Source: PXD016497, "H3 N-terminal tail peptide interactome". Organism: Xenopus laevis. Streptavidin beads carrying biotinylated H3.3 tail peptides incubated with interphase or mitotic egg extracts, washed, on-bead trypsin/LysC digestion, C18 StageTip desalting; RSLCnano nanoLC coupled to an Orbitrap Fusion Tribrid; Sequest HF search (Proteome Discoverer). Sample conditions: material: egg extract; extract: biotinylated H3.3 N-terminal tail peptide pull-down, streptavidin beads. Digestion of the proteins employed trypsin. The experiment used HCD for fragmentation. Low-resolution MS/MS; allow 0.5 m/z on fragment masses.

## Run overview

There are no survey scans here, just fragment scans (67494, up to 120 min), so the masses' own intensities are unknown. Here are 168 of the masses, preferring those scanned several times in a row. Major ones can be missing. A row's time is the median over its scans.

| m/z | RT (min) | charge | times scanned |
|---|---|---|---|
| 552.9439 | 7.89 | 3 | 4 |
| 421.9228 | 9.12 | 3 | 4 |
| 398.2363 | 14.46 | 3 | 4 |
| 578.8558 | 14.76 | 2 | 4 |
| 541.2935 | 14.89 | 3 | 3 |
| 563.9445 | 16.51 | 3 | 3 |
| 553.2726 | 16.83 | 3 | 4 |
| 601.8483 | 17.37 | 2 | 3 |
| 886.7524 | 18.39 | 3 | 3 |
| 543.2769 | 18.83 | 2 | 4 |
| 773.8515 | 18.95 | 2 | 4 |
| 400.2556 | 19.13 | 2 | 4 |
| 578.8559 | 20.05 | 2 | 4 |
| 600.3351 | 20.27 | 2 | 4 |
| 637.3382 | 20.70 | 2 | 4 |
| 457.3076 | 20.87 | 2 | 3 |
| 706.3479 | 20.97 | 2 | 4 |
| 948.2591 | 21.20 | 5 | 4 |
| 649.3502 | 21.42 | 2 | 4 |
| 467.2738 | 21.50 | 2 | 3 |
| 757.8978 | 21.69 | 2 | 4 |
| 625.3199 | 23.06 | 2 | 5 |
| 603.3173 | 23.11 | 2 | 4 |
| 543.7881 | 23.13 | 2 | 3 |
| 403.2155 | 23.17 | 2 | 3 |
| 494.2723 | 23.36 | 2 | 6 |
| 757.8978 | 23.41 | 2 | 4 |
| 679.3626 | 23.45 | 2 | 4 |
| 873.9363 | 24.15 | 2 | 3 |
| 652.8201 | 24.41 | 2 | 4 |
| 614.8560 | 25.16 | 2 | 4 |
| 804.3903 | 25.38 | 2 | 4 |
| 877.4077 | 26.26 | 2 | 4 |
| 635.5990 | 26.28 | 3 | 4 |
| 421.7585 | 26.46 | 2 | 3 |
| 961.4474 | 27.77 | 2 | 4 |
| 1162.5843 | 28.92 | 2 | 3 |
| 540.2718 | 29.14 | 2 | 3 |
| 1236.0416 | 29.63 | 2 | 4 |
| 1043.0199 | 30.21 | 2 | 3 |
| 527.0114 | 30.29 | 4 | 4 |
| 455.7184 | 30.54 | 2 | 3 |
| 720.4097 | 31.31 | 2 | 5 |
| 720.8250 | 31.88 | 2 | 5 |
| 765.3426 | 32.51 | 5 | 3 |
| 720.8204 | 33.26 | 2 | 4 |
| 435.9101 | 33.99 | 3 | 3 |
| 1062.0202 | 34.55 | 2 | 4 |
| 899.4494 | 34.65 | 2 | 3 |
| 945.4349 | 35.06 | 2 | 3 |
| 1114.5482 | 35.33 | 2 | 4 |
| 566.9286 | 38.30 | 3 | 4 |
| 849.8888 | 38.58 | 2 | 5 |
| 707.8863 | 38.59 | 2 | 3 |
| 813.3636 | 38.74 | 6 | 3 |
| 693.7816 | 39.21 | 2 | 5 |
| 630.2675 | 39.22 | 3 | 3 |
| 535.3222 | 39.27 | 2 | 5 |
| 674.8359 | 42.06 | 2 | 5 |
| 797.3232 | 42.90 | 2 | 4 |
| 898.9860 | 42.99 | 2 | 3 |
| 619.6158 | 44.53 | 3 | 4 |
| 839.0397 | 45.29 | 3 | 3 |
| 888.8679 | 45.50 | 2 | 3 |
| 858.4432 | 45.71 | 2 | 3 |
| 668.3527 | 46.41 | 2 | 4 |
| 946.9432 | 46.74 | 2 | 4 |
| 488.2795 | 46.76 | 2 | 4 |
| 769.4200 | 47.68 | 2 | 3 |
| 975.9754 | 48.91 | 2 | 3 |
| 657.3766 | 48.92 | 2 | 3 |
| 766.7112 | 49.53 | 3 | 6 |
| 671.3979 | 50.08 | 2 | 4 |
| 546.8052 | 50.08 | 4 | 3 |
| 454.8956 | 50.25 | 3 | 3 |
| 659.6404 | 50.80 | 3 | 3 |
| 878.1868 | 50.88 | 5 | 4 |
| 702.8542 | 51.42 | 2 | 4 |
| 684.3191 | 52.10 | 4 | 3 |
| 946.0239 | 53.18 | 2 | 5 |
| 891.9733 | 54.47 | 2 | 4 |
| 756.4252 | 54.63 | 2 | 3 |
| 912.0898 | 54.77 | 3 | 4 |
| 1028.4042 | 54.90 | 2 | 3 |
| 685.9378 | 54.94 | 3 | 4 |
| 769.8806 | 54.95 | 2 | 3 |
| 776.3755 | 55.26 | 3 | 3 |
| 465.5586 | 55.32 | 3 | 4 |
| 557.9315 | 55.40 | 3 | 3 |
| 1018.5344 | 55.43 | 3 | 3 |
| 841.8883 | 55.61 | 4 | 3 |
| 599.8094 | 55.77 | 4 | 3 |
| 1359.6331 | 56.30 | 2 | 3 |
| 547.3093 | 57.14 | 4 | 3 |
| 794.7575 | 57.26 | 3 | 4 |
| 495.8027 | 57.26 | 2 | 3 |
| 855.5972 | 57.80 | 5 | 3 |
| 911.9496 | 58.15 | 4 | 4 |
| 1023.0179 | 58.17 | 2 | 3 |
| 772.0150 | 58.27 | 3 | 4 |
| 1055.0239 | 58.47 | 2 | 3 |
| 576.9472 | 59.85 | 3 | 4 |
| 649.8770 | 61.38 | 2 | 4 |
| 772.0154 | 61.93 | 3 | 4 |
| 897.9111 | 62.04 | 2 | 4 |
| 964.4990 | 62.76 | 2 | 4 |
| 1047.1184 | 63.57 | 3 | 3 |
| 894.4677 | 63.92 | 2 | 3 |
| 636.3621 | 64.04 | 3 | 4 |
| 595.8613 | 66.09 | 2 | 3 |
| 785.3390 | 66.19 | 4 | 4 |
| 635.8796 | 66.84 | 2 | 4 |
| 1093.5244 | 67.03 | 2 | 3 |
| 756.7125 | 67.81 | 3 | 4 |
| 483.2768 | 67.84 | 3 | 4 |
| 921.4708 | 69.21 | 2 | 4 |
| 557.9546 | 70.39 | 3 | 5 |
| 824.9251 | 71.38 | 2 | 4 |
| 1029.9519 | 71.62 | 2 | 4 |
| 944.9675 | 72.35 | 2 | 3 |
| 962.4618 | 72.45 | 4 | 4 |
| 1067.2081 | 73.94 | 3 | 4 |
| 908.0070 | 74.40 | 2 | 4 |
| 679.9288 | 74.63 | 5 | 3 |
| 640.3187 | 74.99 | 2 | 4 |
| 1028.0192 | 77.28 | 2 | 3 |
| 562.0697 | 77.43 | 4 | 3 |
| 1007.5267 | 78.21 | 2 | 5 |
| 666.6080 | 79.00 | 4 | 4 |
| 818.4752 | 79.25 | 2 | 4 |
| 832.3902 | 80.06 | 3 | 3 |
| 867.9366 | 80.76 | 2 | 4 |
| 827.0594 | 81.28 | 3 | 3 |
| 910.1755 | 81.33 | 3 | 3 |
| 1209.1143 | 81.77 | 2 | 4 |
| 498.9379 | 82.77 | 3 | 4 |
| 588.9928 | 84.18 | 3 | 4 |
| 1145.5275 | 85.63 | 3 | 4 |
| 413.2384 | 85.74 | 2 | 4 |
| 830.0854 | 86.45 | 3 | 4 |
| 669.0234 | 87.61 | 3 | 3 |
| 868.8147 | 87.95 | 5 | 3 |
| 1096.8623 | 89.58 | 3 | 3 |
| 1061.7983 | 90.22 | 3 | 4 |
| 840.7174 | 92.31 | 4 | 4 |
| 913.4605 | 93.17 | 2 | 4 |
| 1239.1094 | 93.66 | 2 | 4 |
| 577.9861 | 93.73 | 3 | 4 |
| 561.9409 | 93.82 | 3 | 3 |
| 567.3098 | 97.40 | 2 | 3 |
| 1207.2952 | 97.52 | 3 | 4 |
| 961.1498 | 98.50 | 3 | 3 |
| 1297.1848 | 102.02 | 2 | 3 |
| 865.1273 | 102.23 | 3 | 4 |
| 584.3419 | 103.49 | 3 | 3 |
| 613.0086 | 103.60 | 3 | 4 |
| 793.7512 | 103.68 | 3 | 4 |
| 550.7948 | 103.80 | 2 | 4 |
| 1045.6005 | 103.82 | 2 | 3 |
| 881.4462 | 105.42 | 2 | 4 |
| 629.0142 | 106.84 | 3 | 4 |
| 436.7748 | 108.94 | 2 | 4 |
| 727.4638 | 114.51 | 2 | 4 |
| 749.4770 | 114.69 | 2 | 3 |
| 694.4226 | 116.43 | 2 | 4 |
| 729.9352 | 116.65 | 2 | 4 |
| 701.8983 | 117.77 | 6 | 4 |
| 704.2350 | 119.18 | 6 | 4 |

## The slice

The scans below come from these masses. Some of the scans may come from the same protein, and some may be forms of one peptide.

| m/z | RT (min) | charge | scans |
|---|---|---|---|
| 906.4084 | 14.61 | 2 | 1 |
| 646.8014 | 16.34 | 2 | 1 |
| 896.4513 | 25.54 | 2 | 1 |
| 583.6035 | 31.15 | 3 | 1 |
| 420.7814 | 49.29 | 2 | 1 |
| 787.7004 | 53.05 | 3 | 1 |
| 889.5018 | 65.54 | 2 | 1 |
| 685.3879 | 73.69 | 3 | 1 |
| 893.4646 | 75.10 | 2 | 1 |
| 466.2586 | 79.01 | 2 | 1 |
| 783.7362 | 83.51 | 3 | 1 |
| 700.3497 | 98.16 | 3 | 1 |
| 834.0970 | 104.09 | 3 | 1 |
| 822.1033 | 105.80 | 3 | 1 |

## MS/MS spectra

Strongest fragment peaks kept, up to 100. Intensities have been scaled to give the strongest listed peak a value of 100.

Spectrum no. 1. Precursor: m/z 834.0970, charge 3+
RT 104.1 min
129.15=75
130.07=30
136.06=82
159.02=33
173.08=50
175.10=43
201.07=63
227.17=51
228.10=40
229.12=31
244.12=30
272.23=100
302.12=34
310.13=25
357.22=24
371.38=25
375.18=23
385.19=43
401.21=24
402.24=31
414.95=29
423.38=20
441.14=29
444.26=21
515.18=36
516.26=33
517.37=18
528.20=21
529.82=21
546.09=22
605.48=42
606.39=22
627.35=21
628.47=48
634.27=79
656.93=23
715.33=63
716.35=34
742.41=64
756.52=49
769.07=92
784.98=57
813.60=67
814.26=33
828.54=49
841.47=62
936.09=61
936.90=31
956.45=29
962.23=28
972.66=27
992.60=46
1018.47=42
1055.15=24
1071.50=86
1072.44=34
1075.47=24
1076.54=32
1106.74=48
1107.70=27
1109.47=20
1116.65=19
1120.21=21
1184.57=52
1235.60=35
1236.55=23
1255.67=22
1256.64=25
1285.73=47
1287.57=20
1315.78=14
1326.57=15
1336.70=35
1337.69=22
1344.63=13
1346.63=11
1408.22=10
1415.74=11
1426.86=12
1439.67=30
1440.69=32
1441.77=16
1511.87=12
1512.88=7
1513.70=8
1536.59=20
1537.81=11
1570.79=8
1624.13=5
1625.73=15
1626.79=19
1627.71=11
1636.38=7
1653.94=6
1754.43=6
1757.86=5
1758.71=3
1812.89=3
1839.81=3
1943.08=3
Interpretation: TGILMLNMGGPETLDDVHGFLLR as its M+1 isotope
Estimated confidence: very strong, 99%
From: Ferrochelatase, mitochondrial (fech, O57478)
Labelled peaks: [(272.23, "b3"), (1071.50, "y9"), (813.60, "y15^2"), (742.41, "y6"), (715.33, "b14^2"), (201.07, "y3^2"), (841.47, "y7"), (936.09, "y17^2"), (784.98, "y14^2"), (1184.57, "y10"), (756.52, "y13^2"), (1106.74, "b21^2"), (1285.73, "y11"), (992.60, "y18^2"), (385.19, "b4"), (175.10, "y1"), (605.48, "y5"), (1072.44, "y9 M+1"), (159.02, "b2"), (244.12, "a3"), (956.45, "y8"), (401.21, "y3"), (357.22, "a4"), (606.39, "y5 M+1"), (1626.79, "y15 M+1"), (1625.73, "y15"), (1511.87, "y13"), (1512.88, "y13 M+1"), (1757.86, "b17"), (1758.71, "b17 M+1")]

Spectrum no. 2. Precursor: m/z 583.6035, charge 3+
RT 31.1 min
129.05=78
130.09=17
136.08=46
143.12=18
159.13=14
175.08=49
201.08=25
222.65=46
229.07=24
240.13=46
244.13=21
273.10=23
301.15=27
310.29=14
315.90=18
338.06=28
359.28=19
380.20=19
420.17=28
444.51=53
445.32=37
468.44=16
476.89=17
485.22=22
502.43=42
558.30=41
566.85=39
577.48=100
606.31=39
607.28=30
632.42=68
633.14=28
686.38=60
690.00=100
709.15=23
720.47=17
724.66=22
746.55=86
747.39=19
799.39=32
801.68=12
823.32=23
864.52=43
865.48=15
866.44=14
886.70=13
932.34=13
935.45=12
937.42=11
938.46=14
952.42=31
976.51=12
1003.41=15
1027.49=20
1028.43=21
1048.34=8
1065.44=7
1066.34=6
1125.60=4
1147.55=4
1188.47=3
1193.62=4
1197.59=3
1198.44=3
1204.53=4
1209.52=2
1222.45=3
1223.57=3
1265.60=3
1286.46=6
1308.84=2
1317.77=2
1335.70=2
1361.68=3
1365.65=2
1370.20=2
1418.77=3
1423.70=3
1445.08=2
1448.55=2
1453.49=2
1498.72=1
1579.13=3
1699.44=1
Interpretation: QQIDMEDEEADLRR as its M+1 isotope
Estimated confidence: very strong, 99%
From: ubiquitinyl hydrolase 1 (atxn3.S, A0A8J0TNF7)
Labelled peaks: [(690.00, "y11^2"), (577.48, "precursor-H2O^3"), (746.55, "y12^2"), (129.05, "b2^2"), (632.42, "y10^2"), (444.51, "y3 or y7^2"), (175.08, "y1"), (222.65, "y3^2"), (240.13, "b2-NH3"), (502.43, "y8^2"), (566.85, "y9^2"), (229.07, "a2"), (709.15, "b12^2"), (485.22, "b4"), (380.20, "y6^2"), (315.90, "y5^2"), (1003.41, "y8"), (1286.46, "b11-H2O"), (1361.68, "y11-NH3")]

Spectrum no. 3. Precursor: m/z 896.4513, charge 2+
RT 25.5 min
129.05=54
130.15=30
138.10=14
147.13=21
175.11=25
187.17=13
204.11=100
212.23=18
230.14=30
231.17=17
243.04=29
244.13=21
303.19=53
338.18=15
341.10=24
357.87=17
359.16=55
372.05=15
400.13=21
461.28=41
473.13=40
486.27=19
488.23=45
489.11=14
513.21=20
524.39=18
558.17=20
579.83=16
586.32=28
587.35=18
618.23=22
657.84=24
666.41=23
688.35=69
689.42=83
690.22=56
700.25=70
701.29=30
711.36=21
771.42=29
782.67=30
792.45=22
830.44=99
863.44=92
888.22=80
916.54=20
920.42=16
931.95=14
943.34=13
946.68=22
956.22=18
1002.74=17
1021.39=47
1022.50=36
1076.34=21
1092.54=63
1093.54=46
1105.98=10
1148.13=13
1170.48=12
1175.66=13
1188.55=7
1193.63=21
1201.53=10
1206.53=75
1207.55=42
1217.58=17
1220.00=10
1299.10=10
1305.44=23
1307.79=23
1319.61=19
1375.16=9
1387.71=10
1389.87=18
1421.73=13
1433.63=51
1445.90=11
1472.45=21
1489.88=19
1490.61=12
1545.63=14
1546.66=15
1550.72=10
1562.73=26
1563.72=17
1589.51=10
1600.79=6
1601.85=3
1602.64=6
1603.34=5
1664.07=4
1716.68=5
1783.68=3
Interpretation: TKENINATENCISAVGK
Estimated confidence: very strong, 99%
From: Importin-5 (kap beta 3, Q7ZTI8)
Labelled peaks: [(204.11, "y2"), (888.22, "precursor-NH3^2"), (1206.53, "y12"), (700.25, "b6"), (1092.54, "y11"), (359.16, "b3"), (129.05, "y1-H2O"), (303.19, "y3"), (1433.63, "y14"), (1021.39, "y10"), (1093.54, "y11 M+1"), (1207.55, "y12 M+1"), (461.28, "y5"), (473.13, "b4"), (1022.50, "y10 M+1"), (701.29, "b6 M+1"), (230.14, "b2"), (771.42, "b7"), (586.32, "b5"), (1562.73, "y15"), (341.10, "b3-H2O"), (666.41, "b12^2"), (147.13, "y1"), (1319.61, "y13"), (1563.72, "y15 M+1"), (920.42, "y9"), (187.17, "y2-NH3"), (1201.53, "b11-NH3"), (1188.55, "y12-H2O")]

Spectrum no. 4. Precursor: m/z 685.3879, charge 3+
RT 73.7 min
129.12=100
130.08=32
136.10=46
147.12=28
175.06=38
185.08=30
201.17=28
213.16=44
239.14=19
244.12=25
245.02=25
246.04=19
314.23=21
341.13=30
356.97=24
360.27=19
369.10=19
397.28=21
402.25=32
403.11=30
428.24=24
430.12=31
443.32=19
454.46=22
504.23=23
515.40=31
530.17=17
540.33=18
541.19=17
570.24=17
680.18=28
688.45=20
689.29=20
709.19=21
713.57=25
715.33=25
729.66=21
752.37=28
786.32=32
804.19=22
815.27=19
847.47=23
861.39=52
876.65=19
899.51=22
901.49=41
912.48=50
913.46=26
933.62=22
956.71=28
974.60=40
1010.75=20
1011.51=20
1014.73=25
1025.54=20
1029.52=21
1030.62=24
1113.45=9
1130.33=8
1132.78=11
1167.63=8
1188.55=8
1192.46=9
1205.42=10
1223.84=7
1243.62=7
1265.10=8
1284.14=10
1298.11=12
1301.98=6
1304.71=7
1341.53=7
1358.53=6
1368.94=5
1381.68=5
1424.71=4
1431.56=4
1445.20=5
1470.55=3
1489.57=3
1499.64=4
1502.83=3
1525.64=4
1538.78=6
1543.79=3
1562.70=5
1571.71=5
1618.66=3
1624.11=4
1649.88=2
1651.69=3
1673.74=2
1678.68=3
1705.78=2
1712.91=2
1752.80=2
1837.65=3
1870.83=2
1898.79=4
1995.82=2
Interpretation: KAGGIIQEDIQDASLIVGVK
Estimated confidence: very strong, 99%
From: Alpha-aminoadipic semialdehyde synthase, mitochondrial (XELAEV_18017664mg, A0A974HSU5)
Labelled peaks: [(129.12, "y1-H2O or b3^2"), (912.48, "b9"), (901.49, "y9"), (402.25, "y4"), (786.32, "y8"), (515.40, "y5 or y10^2"), (147.12, "y1"), (913.46, "b9 M+1"), (715.33, "y7"), (504.23, "b10-H2O^2"), (899.51, "y17^2"), (314.23, "b4"), (1029.52, "y10"), (1025.54, "b10"), (239.14, "b3-H2O"), (876.65, "b17^2"), (540.33, "b6")]

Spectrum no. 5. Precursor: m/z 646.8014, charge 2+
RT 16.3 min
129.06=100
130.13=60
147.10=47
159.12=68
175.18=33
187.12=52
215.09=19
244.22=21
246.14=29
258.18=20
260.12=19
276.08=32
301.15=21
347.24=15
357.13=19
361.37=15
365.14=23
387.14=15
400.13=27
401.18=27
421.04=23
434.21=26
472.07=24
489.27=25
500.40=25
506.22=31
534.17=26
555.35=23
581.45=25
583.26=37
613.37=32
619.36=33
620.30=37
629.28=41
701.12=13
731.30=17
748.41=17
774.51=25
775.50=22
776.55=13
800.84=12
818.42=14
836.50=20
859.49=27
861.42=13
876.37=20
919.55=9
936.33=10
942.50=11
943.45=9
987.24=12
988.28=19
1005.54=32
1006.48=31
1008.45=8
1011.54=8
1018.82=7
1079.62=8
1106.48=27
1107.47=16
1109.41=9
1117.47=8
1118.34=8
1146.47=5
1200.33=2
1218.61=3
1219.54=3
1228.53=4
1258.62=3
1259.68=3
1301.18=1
Interpretation: WTEQQGEGMVK
Estimated confidence: very strong, 99%
From: Ferrochelatase, mitochondrial (fech, O57478)
Labelled peaks: [(129.06, "y1-H2O"), (147.10, "y1"), (620.30, "y6"), (1005.54, "y9"), (246.14, "y2"), (1106.48, "y10"), (434.21, "y4"), (876.37, "y8"), (260.12, "a2"), (731.30, "y7-NH3"), (748.41, "y7"), (1107.47, "y10 M+1"), (1146.47, "b10")]

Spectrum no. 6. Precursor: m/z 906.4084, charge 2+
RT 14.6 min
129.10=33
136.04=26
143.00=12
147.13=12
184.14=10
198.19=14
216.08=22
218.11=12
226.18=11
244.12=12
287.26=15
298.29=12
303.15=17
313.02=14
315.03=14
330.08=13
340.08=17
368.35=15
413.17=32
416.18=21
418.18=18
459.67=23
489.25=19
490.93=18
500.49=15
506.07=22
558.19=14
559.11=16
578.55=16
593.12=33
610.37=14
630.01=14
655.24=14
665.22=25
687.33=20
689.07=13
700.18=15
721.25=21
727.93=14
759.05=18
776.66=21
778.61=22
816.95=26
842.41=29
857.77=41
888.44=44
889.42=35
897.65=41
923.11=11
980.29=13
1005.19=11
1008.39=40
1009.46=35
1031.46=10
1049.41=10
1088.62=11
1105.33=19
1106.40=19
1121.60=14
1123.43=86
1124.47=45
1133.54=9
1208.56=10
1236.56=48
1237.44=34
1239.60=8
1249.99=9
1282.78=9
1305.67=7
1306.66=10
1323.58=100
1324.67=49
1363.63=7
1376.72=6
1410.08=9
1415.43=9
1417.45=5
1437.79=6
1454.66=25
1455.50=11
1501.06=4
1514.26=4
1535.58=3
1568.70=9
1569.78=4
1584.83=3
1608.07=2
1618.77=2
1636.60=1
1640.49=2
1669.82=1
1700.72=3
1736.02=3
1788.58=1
Interpretation: AATNMSLDTGEQSSNSAK
Estimated confidence: very strong, 99%
From: ubiquitinyl hydrolase 1 (atxn3.S, A0A8J0TNF7)
Labelled peaks: [(1323.58, "y13"), (1123.43, "y11"), (1324.67, "y13 M+1"), (1236.56, "y12"), (1124.47, "y11 M+1"), (897.65, "precursor-H2O^2"), (1008.39, "y10"), (1237.44, "y12 M+1"), (129.10, "y1-H2O"), (593.12, "y6"), (1454.66, "y14"), (216.08, "a3"), (506.07, "y5"), (721.25, "y7"), (489.25, "b5"), (340.08, "b4-H2O"), (559.11, "b6-NH3"), (558.19, "b6-H2O"), (727.93, "y14^2"), (330.08, "a4"), (143.00, "b2"), (147.13, "y1"), (218.11, "y2"), (244.12, "b3"), (1455.50, "y14 M+1"), (226.18, "b3-H2O"), (1568.70, "y15"), (1305.67, "y13-H2O"), (1569.78, "y15 M+1")]

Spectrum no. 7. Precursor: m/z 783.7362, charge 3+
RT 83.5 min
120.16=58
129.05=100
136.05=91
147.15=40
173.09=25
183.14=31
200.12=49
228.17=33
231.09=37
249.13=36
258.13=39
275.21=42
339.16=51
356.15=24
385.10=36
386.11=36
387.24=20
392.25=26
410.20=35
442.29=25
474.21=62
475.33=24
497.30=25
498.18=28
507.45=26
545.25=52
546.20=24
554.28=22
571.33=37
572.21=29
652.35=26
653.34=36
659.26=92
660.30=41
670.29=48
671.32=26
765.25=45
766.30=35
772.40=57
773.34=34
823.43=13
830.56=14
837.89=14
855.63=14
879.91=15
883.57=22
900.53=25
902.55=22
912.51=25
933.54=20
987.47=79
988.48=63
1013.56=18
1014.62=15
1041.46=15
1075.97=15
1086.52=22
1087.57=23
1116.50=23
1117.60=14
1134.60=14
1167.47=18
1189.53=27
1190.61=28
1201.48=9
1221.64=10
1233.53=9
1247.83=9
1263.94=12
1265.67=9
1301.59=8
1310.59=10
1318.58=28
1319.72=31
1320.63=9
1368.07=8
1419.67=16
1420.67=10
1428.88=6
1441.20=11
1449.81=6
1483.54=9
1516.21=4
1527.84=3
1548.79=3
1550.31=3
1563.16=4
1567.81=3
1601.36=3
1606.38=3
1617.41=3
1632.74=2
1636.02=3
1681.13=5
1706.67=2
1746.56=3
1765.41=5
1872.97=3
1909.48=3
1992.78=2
Interpretation: QVQASGVLFTECVSQLNAAQQK
Estimated confidence: very strong, 99%
From: Importin-5 (kap beta 3, Q7ZTI8)
Labelled peaks: [(129.05, "y1-H2O"), (659.26, "y6"), (987.47, "y9"), (988.48, "y9 M+1"), (474.21, "y4"), (120.16, "imm F"), (772.40, "y7"), (545.25, "y5"), (339.16, "b3-NH3"), (200.12, "a2"), (670.29, "b7"), (275.21, "y2"), (660.30, "y6 M+1"), (147.15, "y1"), (258.13, "y2-NH3 or b5^2"), (571.33, "b6"), (385.10, "y3-H2O"), (410.20, "b4-NH3"), (773.34, "y7 M+1"), (228.17, "b2"), (1318.58, "y12"), (1189.53, "y11"), (392.25, "b8^2"), (652.35, "b7-H2O"), (671.32, "b7 M+1"), (912.51, "b9-H2O"), (900.53, "y8"), (356.15, "b3"), (475.33, "y4 M+1"), (546.20, "y5 M+1"), (1086.52, "y10"), (554.28, "b6-NH3"), (1013.56, "b10-H2O"), (1419.67, "y13"), (1014.62, "b10-H2O M+1"), (1420.67, "y13 M+1"), (1301.59, "y12-NH3"), (1449.81, "b14"), (1548.79, "y14-H2O")]

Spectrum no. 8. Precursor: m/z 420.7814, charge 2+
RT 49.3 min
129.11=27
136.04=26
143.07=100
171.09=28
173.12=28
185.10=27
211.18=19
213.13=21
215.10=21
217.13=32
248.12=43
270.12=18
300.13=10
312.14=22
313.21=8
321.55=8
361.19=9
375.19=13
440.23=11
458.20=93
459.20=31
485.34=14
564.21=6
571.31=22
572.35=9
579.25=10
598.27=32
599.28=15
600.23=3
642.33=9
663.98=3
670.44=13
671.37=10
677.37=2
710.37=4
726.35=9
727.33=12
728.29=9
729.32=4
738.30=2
Interpretation: GLVIPLTK
Estimated confidence: very strong, 99%
From: Alpha-aminoadipic semialdehyde synthase, mitochondrial (XELAEV_18017664mg, A0A974HSU5)
Labelled peaks: [(143.07, "a2"), (458.20, "y4"), (248.12, "y2"), (459.20, "y4 M+1"), (171.09, "b2"), (129.11, "y1-H2O"), (571.31, "y5"), (270.12, "b3"), (670.44, "y6"), (440.23, "y4-H2O"), (572.35, "y5 M+1"), (361.19, "y3"), (677.37, "b7-NH3")]

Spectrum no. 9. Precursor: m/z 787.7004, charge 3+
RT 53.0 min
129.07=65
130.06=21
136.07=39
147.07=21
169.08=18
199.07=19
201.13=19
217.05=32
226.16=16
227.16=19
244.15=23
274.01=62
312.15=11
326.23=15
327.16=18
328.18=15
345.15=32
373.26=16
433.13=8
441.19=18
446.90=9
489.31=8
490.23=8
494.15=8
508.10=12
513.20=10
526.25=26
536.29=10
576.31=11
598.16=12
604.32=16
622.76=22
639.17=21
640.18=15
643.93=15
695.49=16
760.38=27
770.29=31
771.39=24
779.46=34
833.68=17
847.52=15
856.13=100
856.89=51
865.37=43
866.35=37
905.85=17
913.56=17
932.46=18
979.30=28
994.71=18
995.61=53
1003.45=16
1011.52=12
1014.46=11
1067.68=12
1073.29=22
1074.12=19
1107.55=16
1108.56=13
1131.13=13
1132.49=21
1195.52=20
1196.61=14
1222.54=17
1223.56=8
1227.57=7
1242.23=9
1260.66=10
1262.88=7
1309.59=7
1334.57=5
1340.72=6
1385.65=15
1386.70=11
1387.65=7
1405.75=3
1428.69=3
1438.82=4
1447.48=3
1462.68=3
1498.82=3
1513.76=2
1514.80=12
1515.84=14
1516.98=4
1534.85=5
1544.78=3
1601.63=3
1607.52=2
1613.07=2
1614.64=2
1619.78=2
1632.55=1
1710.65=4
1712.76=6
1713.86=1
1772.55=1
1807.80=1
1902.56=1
Interpretation: TDGVYDPVEYDKNPELYTSR
Estimated confidence: very strong, 99%
From: Alpha-aminoadipic semialdehyde synthase, mitochondrial (XELAEV_18017664mg, A0A974HSU5)
Labelled peaks: [(856.13, "y14^2"), (274.01, "b3"), (865.37, "y7"), (136.07, "imm Y"), (345.15, "y3-H2O or a4"), (217.05, "b2"), (979.30, "y8"), (526.25, "y4"), (244.15, "y2-H2O"), (1073.29, "y18^2"), (639.17, "y5"), (199.07, "b2-H2O"), (994.71, "y16^2"), (1222.54, "y10"), (913.56, "y15^2"), (1107.55, "y9"), (326.23, "b6^2"), (1385.65, "y11"), (1108.56, "y9 M+1"), (508.10, "y4-H2O or a5"), (1386.70, "y11 M+1"), (536.29, "b5"), (433.13, "y7^2"), (1223.56, "y10 M+1"), (1710.65, "y14"), (1807.80, "y15-H2O")]

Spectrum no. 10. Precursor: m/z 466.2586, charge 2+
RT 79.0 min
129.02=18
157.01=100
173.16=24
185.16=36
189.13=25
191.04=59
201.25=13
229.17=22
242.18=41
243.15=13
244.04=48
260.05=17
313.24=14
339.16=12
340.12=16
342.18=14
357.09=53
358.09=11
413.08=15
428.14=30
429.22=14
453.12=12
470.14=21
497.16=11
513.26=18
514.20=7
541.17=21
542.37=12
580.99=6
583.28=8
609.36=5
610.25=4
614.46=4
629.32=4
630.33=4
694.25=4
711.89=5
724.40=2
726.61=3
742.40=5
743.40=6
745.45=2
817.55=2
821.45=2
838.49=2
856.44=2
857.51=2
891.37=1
Interpretation: ALQDLLSTA
Estimated confidence: weak, 40%
From: Importin-5 (kap beta 3, Q7ZTI8), if the peptide is right
Labelled peaks: [(157.01, "a2"), (191.04, "y2"), (185.16, "b2"), (428.14, "b4"), (173.16, "y2-H2O"), (541.17, "b5"), (513.26, "a5"), (260.05, "y3-H2O"), (313.24, "b3"), (724.40, "b7-NH3")]

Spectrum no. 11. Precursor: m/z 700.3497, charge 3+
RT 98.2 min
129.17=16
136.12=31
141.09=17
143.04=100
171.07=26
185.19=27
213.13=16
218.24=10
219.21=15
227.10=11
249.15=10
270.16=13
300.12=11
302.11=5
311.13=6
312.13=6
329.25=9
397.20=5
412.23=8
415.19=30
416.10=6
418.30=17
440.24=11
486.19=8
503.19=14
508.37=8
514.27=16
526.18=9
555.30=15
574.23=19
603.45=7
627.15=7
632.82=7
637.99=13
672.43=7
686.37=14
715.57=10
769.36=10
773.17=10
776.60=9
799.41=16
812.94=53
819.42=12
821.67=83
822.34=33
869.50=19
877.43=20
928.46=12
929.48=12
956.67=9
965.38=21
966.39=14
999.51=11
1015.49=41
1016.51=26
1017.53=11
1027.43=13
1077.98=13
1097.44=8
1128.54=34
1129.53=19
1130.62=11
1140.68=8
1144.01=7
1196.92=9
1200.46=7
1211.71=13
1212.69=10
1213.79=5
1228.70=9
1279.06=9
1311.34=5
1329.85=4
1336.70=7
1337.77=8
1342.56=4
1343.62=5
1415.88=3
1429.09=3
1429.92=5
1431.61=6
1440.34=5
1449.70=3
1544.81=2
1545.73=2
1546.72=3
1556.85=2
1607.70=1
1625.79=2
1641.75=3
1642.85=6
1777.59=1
Interpretation: GIGTEPDSDVLSELMHSLAK
Estimated confidence: weak, 50%
Could also be: GIGTEPDSDVLSEIMHSLAK (weak, 50%)
Mass alone cannot separate the I and L versions.
From: Importin-5 (kap beta 3, Q7ZTI8)
Labelled peaks, assuming the first: [(143.04, "a2"), (821.67, "y15^2"), (1015.49, "y9"), (1128.54, "y10"), (1016.51, "y9 M+1"), (171.07, "b2"), (965.38, "y18^2"), (1129.53, "y10 M+1"), (418.30, "y4"), (799.41, "y7"), (129.17, "y1-H2O"), (555.30, "y5"), (686.37, "y6"), (928.46, "y8"), (440.24, "b5-H2O"), (773.17, "y14^2 or b15^2"), (218.24, "y2"), (715.57, "y13^2"), (329.25, "b4"), (508.37, "y9^2"), (486.19, "b10^2"), (311.13, "b4-H2O"), (1342.56, "y12"), (1641.75, "y15")]

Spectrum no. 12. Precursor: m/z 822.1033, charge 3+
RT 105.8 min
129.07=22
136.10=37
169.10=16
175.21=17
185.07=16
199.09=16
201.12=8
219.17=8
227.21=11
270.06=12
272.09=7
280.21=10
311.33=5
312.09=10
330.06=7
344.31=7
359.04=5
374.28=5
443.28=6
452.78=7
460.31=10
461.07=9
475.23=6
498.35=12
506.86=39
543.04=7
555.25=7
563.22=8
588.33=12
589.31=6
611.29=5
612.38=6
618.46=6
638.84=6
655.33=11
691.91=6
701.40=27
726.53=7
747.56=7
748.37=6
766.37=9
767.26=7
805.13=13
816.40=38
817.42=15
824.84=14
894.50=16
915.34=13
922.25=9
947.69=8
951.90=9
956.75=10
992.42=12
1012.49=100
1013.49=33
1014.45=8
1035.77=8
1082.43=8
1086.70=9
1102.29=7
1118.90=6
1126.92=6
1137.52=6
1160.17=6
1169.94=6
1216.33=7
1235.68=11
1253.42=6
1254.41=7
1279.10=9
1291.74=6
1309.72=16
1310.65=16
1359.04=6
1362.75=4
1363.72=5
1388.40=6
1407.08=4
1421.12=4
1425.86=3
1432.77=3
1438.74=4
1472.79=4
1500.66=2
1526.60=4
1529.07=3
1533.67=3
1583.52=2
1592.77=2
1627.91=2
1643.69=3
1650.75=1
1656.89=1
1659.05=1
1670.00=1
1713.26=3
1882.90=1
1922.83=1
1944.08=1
Interpretation: LLSSSFEEVYPSLPVDLQTAIR
Estimated confidence: very strong, 99%
From: a variant or close relative of Importin-5 (kap beta 3, Q7ZTI8)
Labelled peaks: [(1012.49, "y9"), (506.86, "y9^2"), (816.40, "y7"), (136.10, "imm Y"), (1013.49, "y9 M+1"), (701.40, "y6"), (175.21, "y1"), (199.09, "a2"), (1310.65, "y12 M+1"), (1309.72, "y12"), (817.42, "y7 M+1"), (824.84, "b15^2"), (915.34, "y16^2 or y8"), (588.33, "y5"), (992.42, "b9"), (655.33, "y12^2"), (227.21, "b2"), (460.31, "y4"), (766.37, "b14-H2O^2"), (563.22, "y10^2"), (443.28, "y4-NH3"), (589.31, "y5 M+1"), (1137.52, "b10-H2O"), (1291.74, "y12-H2O"), (1472.79, "y13")]

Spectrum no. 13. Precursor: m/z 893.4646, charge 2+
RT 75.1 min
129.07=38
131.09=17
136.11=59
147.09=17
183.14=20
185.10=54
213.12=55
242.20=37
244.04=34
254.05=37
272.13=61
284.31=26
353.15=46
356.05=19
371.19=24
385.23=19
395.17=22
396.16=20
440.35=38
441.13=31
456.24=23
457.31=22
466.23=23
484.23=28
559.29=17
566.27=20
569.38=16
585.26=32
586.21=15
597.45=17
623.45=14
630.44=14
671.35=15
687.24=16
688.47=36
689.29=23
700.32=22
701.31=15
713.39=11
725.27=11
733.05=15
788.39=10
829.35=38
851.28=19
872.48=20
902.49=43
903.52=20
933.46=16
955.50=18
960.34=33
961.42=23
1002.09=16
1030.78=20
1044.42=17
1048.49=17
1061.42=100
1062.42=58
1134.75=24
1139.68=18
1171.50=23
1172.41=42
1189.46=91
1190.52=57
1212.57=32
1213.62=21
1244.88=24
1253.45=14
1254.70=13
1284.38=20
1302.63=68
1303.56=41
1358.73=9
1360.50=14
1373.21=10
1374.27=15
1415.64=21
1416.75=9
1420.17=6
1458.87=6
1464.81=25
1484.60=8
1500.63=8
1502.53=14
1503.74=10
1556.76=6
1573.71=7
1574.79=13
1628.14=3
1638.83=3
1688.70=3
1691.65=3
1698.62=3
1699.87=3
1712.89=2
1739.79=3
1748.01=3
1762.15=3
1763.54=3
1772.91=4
Interpretation: VIASLLQTMEDQANPR
Estimated confidence: very strong, 99%
From: Importin-5 (kap beta 3, Q7ZTI8)
Labelled peaks: [(1061.42, "y9"), (1189.46, "y10"), (1302.63, "y11"), (272.13, "y2"), (1062.42, "y9 M+1"), (1190.52, "y10 M+1"), (213.12, "b2"), (185.10, "a2"), (353.15, "b4-H2O"), (1172.41, "y10-NH3"), (1303.56, "y11 M+1"), (829.35, "y7"), (254.05, "y2-H2O"), (960.34, "y8"), (585.26, "y5"), (484.23, "b5"), (371.19, "b4"), (456.24, "a5"), (466.23, "b5-H2O"), (1171.50, "y10-H2O"), (961.42, "y8 M+1"), (700.32, "y6"), (1415.64, "y12"), (597.45, "b6"), (1044.42, "y9-NH3"), (569.38, "a6"), (586.21, "y5 M+1"), (725.27, "b7"), (1416.75, "y12 M+1"), (1484.60, "y13-H2O"), (1573.71, "y14"), (1556.76, "y14-NH3")]

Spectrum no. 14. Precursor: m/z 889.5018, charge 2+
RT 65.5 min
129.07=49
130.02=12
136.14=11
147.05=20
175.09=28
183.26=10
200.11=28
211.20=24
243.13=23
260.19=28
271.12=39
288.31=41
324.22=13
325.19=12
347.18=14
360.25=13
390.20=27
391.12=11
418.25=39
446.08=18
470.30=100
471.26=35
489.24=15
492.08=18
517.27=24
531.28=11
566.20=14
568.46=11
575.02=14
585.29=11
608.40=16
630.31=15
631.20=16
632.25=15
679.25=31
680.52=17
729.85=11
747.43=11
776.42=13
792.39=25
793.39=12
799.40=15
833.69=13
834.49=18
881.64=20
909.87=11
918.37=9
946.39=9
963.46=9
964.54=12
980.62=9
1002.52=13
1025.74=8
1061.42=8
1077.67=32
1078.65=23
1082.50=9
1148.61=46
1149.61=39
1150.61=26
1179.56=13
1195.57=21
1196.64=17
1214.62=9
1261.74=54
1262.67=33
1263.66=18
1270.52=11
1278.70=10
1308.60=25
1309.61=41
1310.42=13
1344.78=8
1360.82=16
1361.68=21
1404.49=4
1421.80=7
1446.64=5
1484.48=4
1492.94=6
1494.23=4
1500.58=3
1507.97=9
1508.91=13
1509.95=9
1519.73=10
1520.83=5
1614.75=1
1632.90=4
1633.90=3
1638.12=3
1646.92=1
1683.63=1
Interpretation: AAGAFVLANEHNIPLLK
Estimated confidence: very strong, 99%
From: Importin-5 (kap beta 3, Q7ZTI8)
Labelled peaks: [(470.30, "y4"), (1261.74, "y11"), (129.07, "y1-H2O"), (1148.61, "y10"), (271.12, "b4"), (418.25, "b5"), (1149.61, "y10 M+1"), (471.26, "y4 M+1"), (1262.67, "y11 M+1"), (1077.67, "y9"), (260.19, "y2"), (200.11, "b3"), (390.20, "a5"), (1308.60, "b13"), (517.27, "b6"), (1078.65, "y9 M+1"), (243.13, "a4 or y2-NH3"), (1195.57, "b12"), (147.05, "y1"), (834.49, "y7"), (1196.64, "b12 M+1"), (1360.82, "y12"), (489.24, "a6"), (630.31, "b7"), (575.02, "y10^2"), (963.46, "y8"), (1507.97, "y13"), (1614.75, "b16-NH3")]

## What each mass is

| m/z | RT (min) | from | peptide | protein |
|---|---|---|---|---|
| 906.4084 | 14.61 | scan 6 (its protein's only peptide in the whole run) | AATNMSLDTGEQSSNSAK | atxn3.S (rests on one peptide) |
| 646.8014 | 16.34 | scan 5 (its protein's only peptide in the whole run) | WTEQQGEGMVK | fech (rests on one peptide) |
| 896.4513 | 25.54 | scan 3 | TKENINATENCISAVGK | kap beta 3 |
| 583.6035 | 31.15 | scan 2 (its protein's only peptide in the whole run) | QQIDMEDEEADLRR as its M+1 isotope | atxn3.S (rests on one peptide) |
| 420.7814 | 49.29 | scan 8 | GLVIPLTK | Alpha-aminoadipic semialdehyde synthase, mitochondrial (A0A974HSU5) |
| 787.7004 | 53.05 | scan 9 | TDGVYDPVEYDKNPELYTSR | Alpha-aminoadipic semialdehyde synthase, mitochondrial (A0A974HSU5) |
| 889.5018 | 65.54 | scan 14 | AAGAFVLANEHNIPLLK | kap beta 3 |
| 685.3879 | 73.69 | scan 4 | KAGGIIQEDIQDASLIVGVK | Alpha-aminoadipic semialdehyde synthase, mitochondrial (A0A974HSU5) |
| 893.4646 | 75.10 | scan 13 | VIASLLQTMEDQANPR | kap beta 3 |
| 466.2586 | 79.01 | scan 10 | ALQDLLSTA (only a guess) | kap beta 3, if the peptide is right |
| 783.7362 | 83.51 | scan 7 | QVQASGVLFTECVSQLNAAQQK | kap beta 3 |
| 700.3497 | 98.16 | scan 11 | GIGTEPDSDVLSELMHSLAK (I or L uncertain) | kap beta 3 |
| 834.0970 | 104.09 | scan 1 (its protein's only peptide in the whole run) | TGILMLNMGGPETLDDVHGFLLR as its M+1 isotope | fech (rests on one peptide) |
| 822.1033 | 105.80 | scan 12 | LLSSSFEEVYPSLPVDLQTAIR | a variant or close relative of kap beta 3 |

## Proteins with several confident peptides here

- Scans 1 and 5: 2 peptides of Ferrochelatase, mitochondrial (fech, O57478). These scans cover residues 56-78 and 122-132 of its 411 residues.
- Scans 2 and 6: 2 peptides of ubiquitinyl hydrolase 1 (atxn3.S, A0A8J0TNF7). These scans cover residues 268-281 and 365-382 of its 384 residues.
- Scans 3, 7, 11, 12, 13 and 14: 6 peptides of Importin-5 (kap beta 3, Q7ZTI8) or of its close relatives. Scan 10 may belong here too.
- Scans 4, 8 and 9: 3 peptides of Alpha-aminoadipic semialdehyde synthase, mitochondrial (XELAEV_18017664mg, A0A974HSU5). These scans cover residues 157-176, 358-377 and 978-985 of its 1010 residues.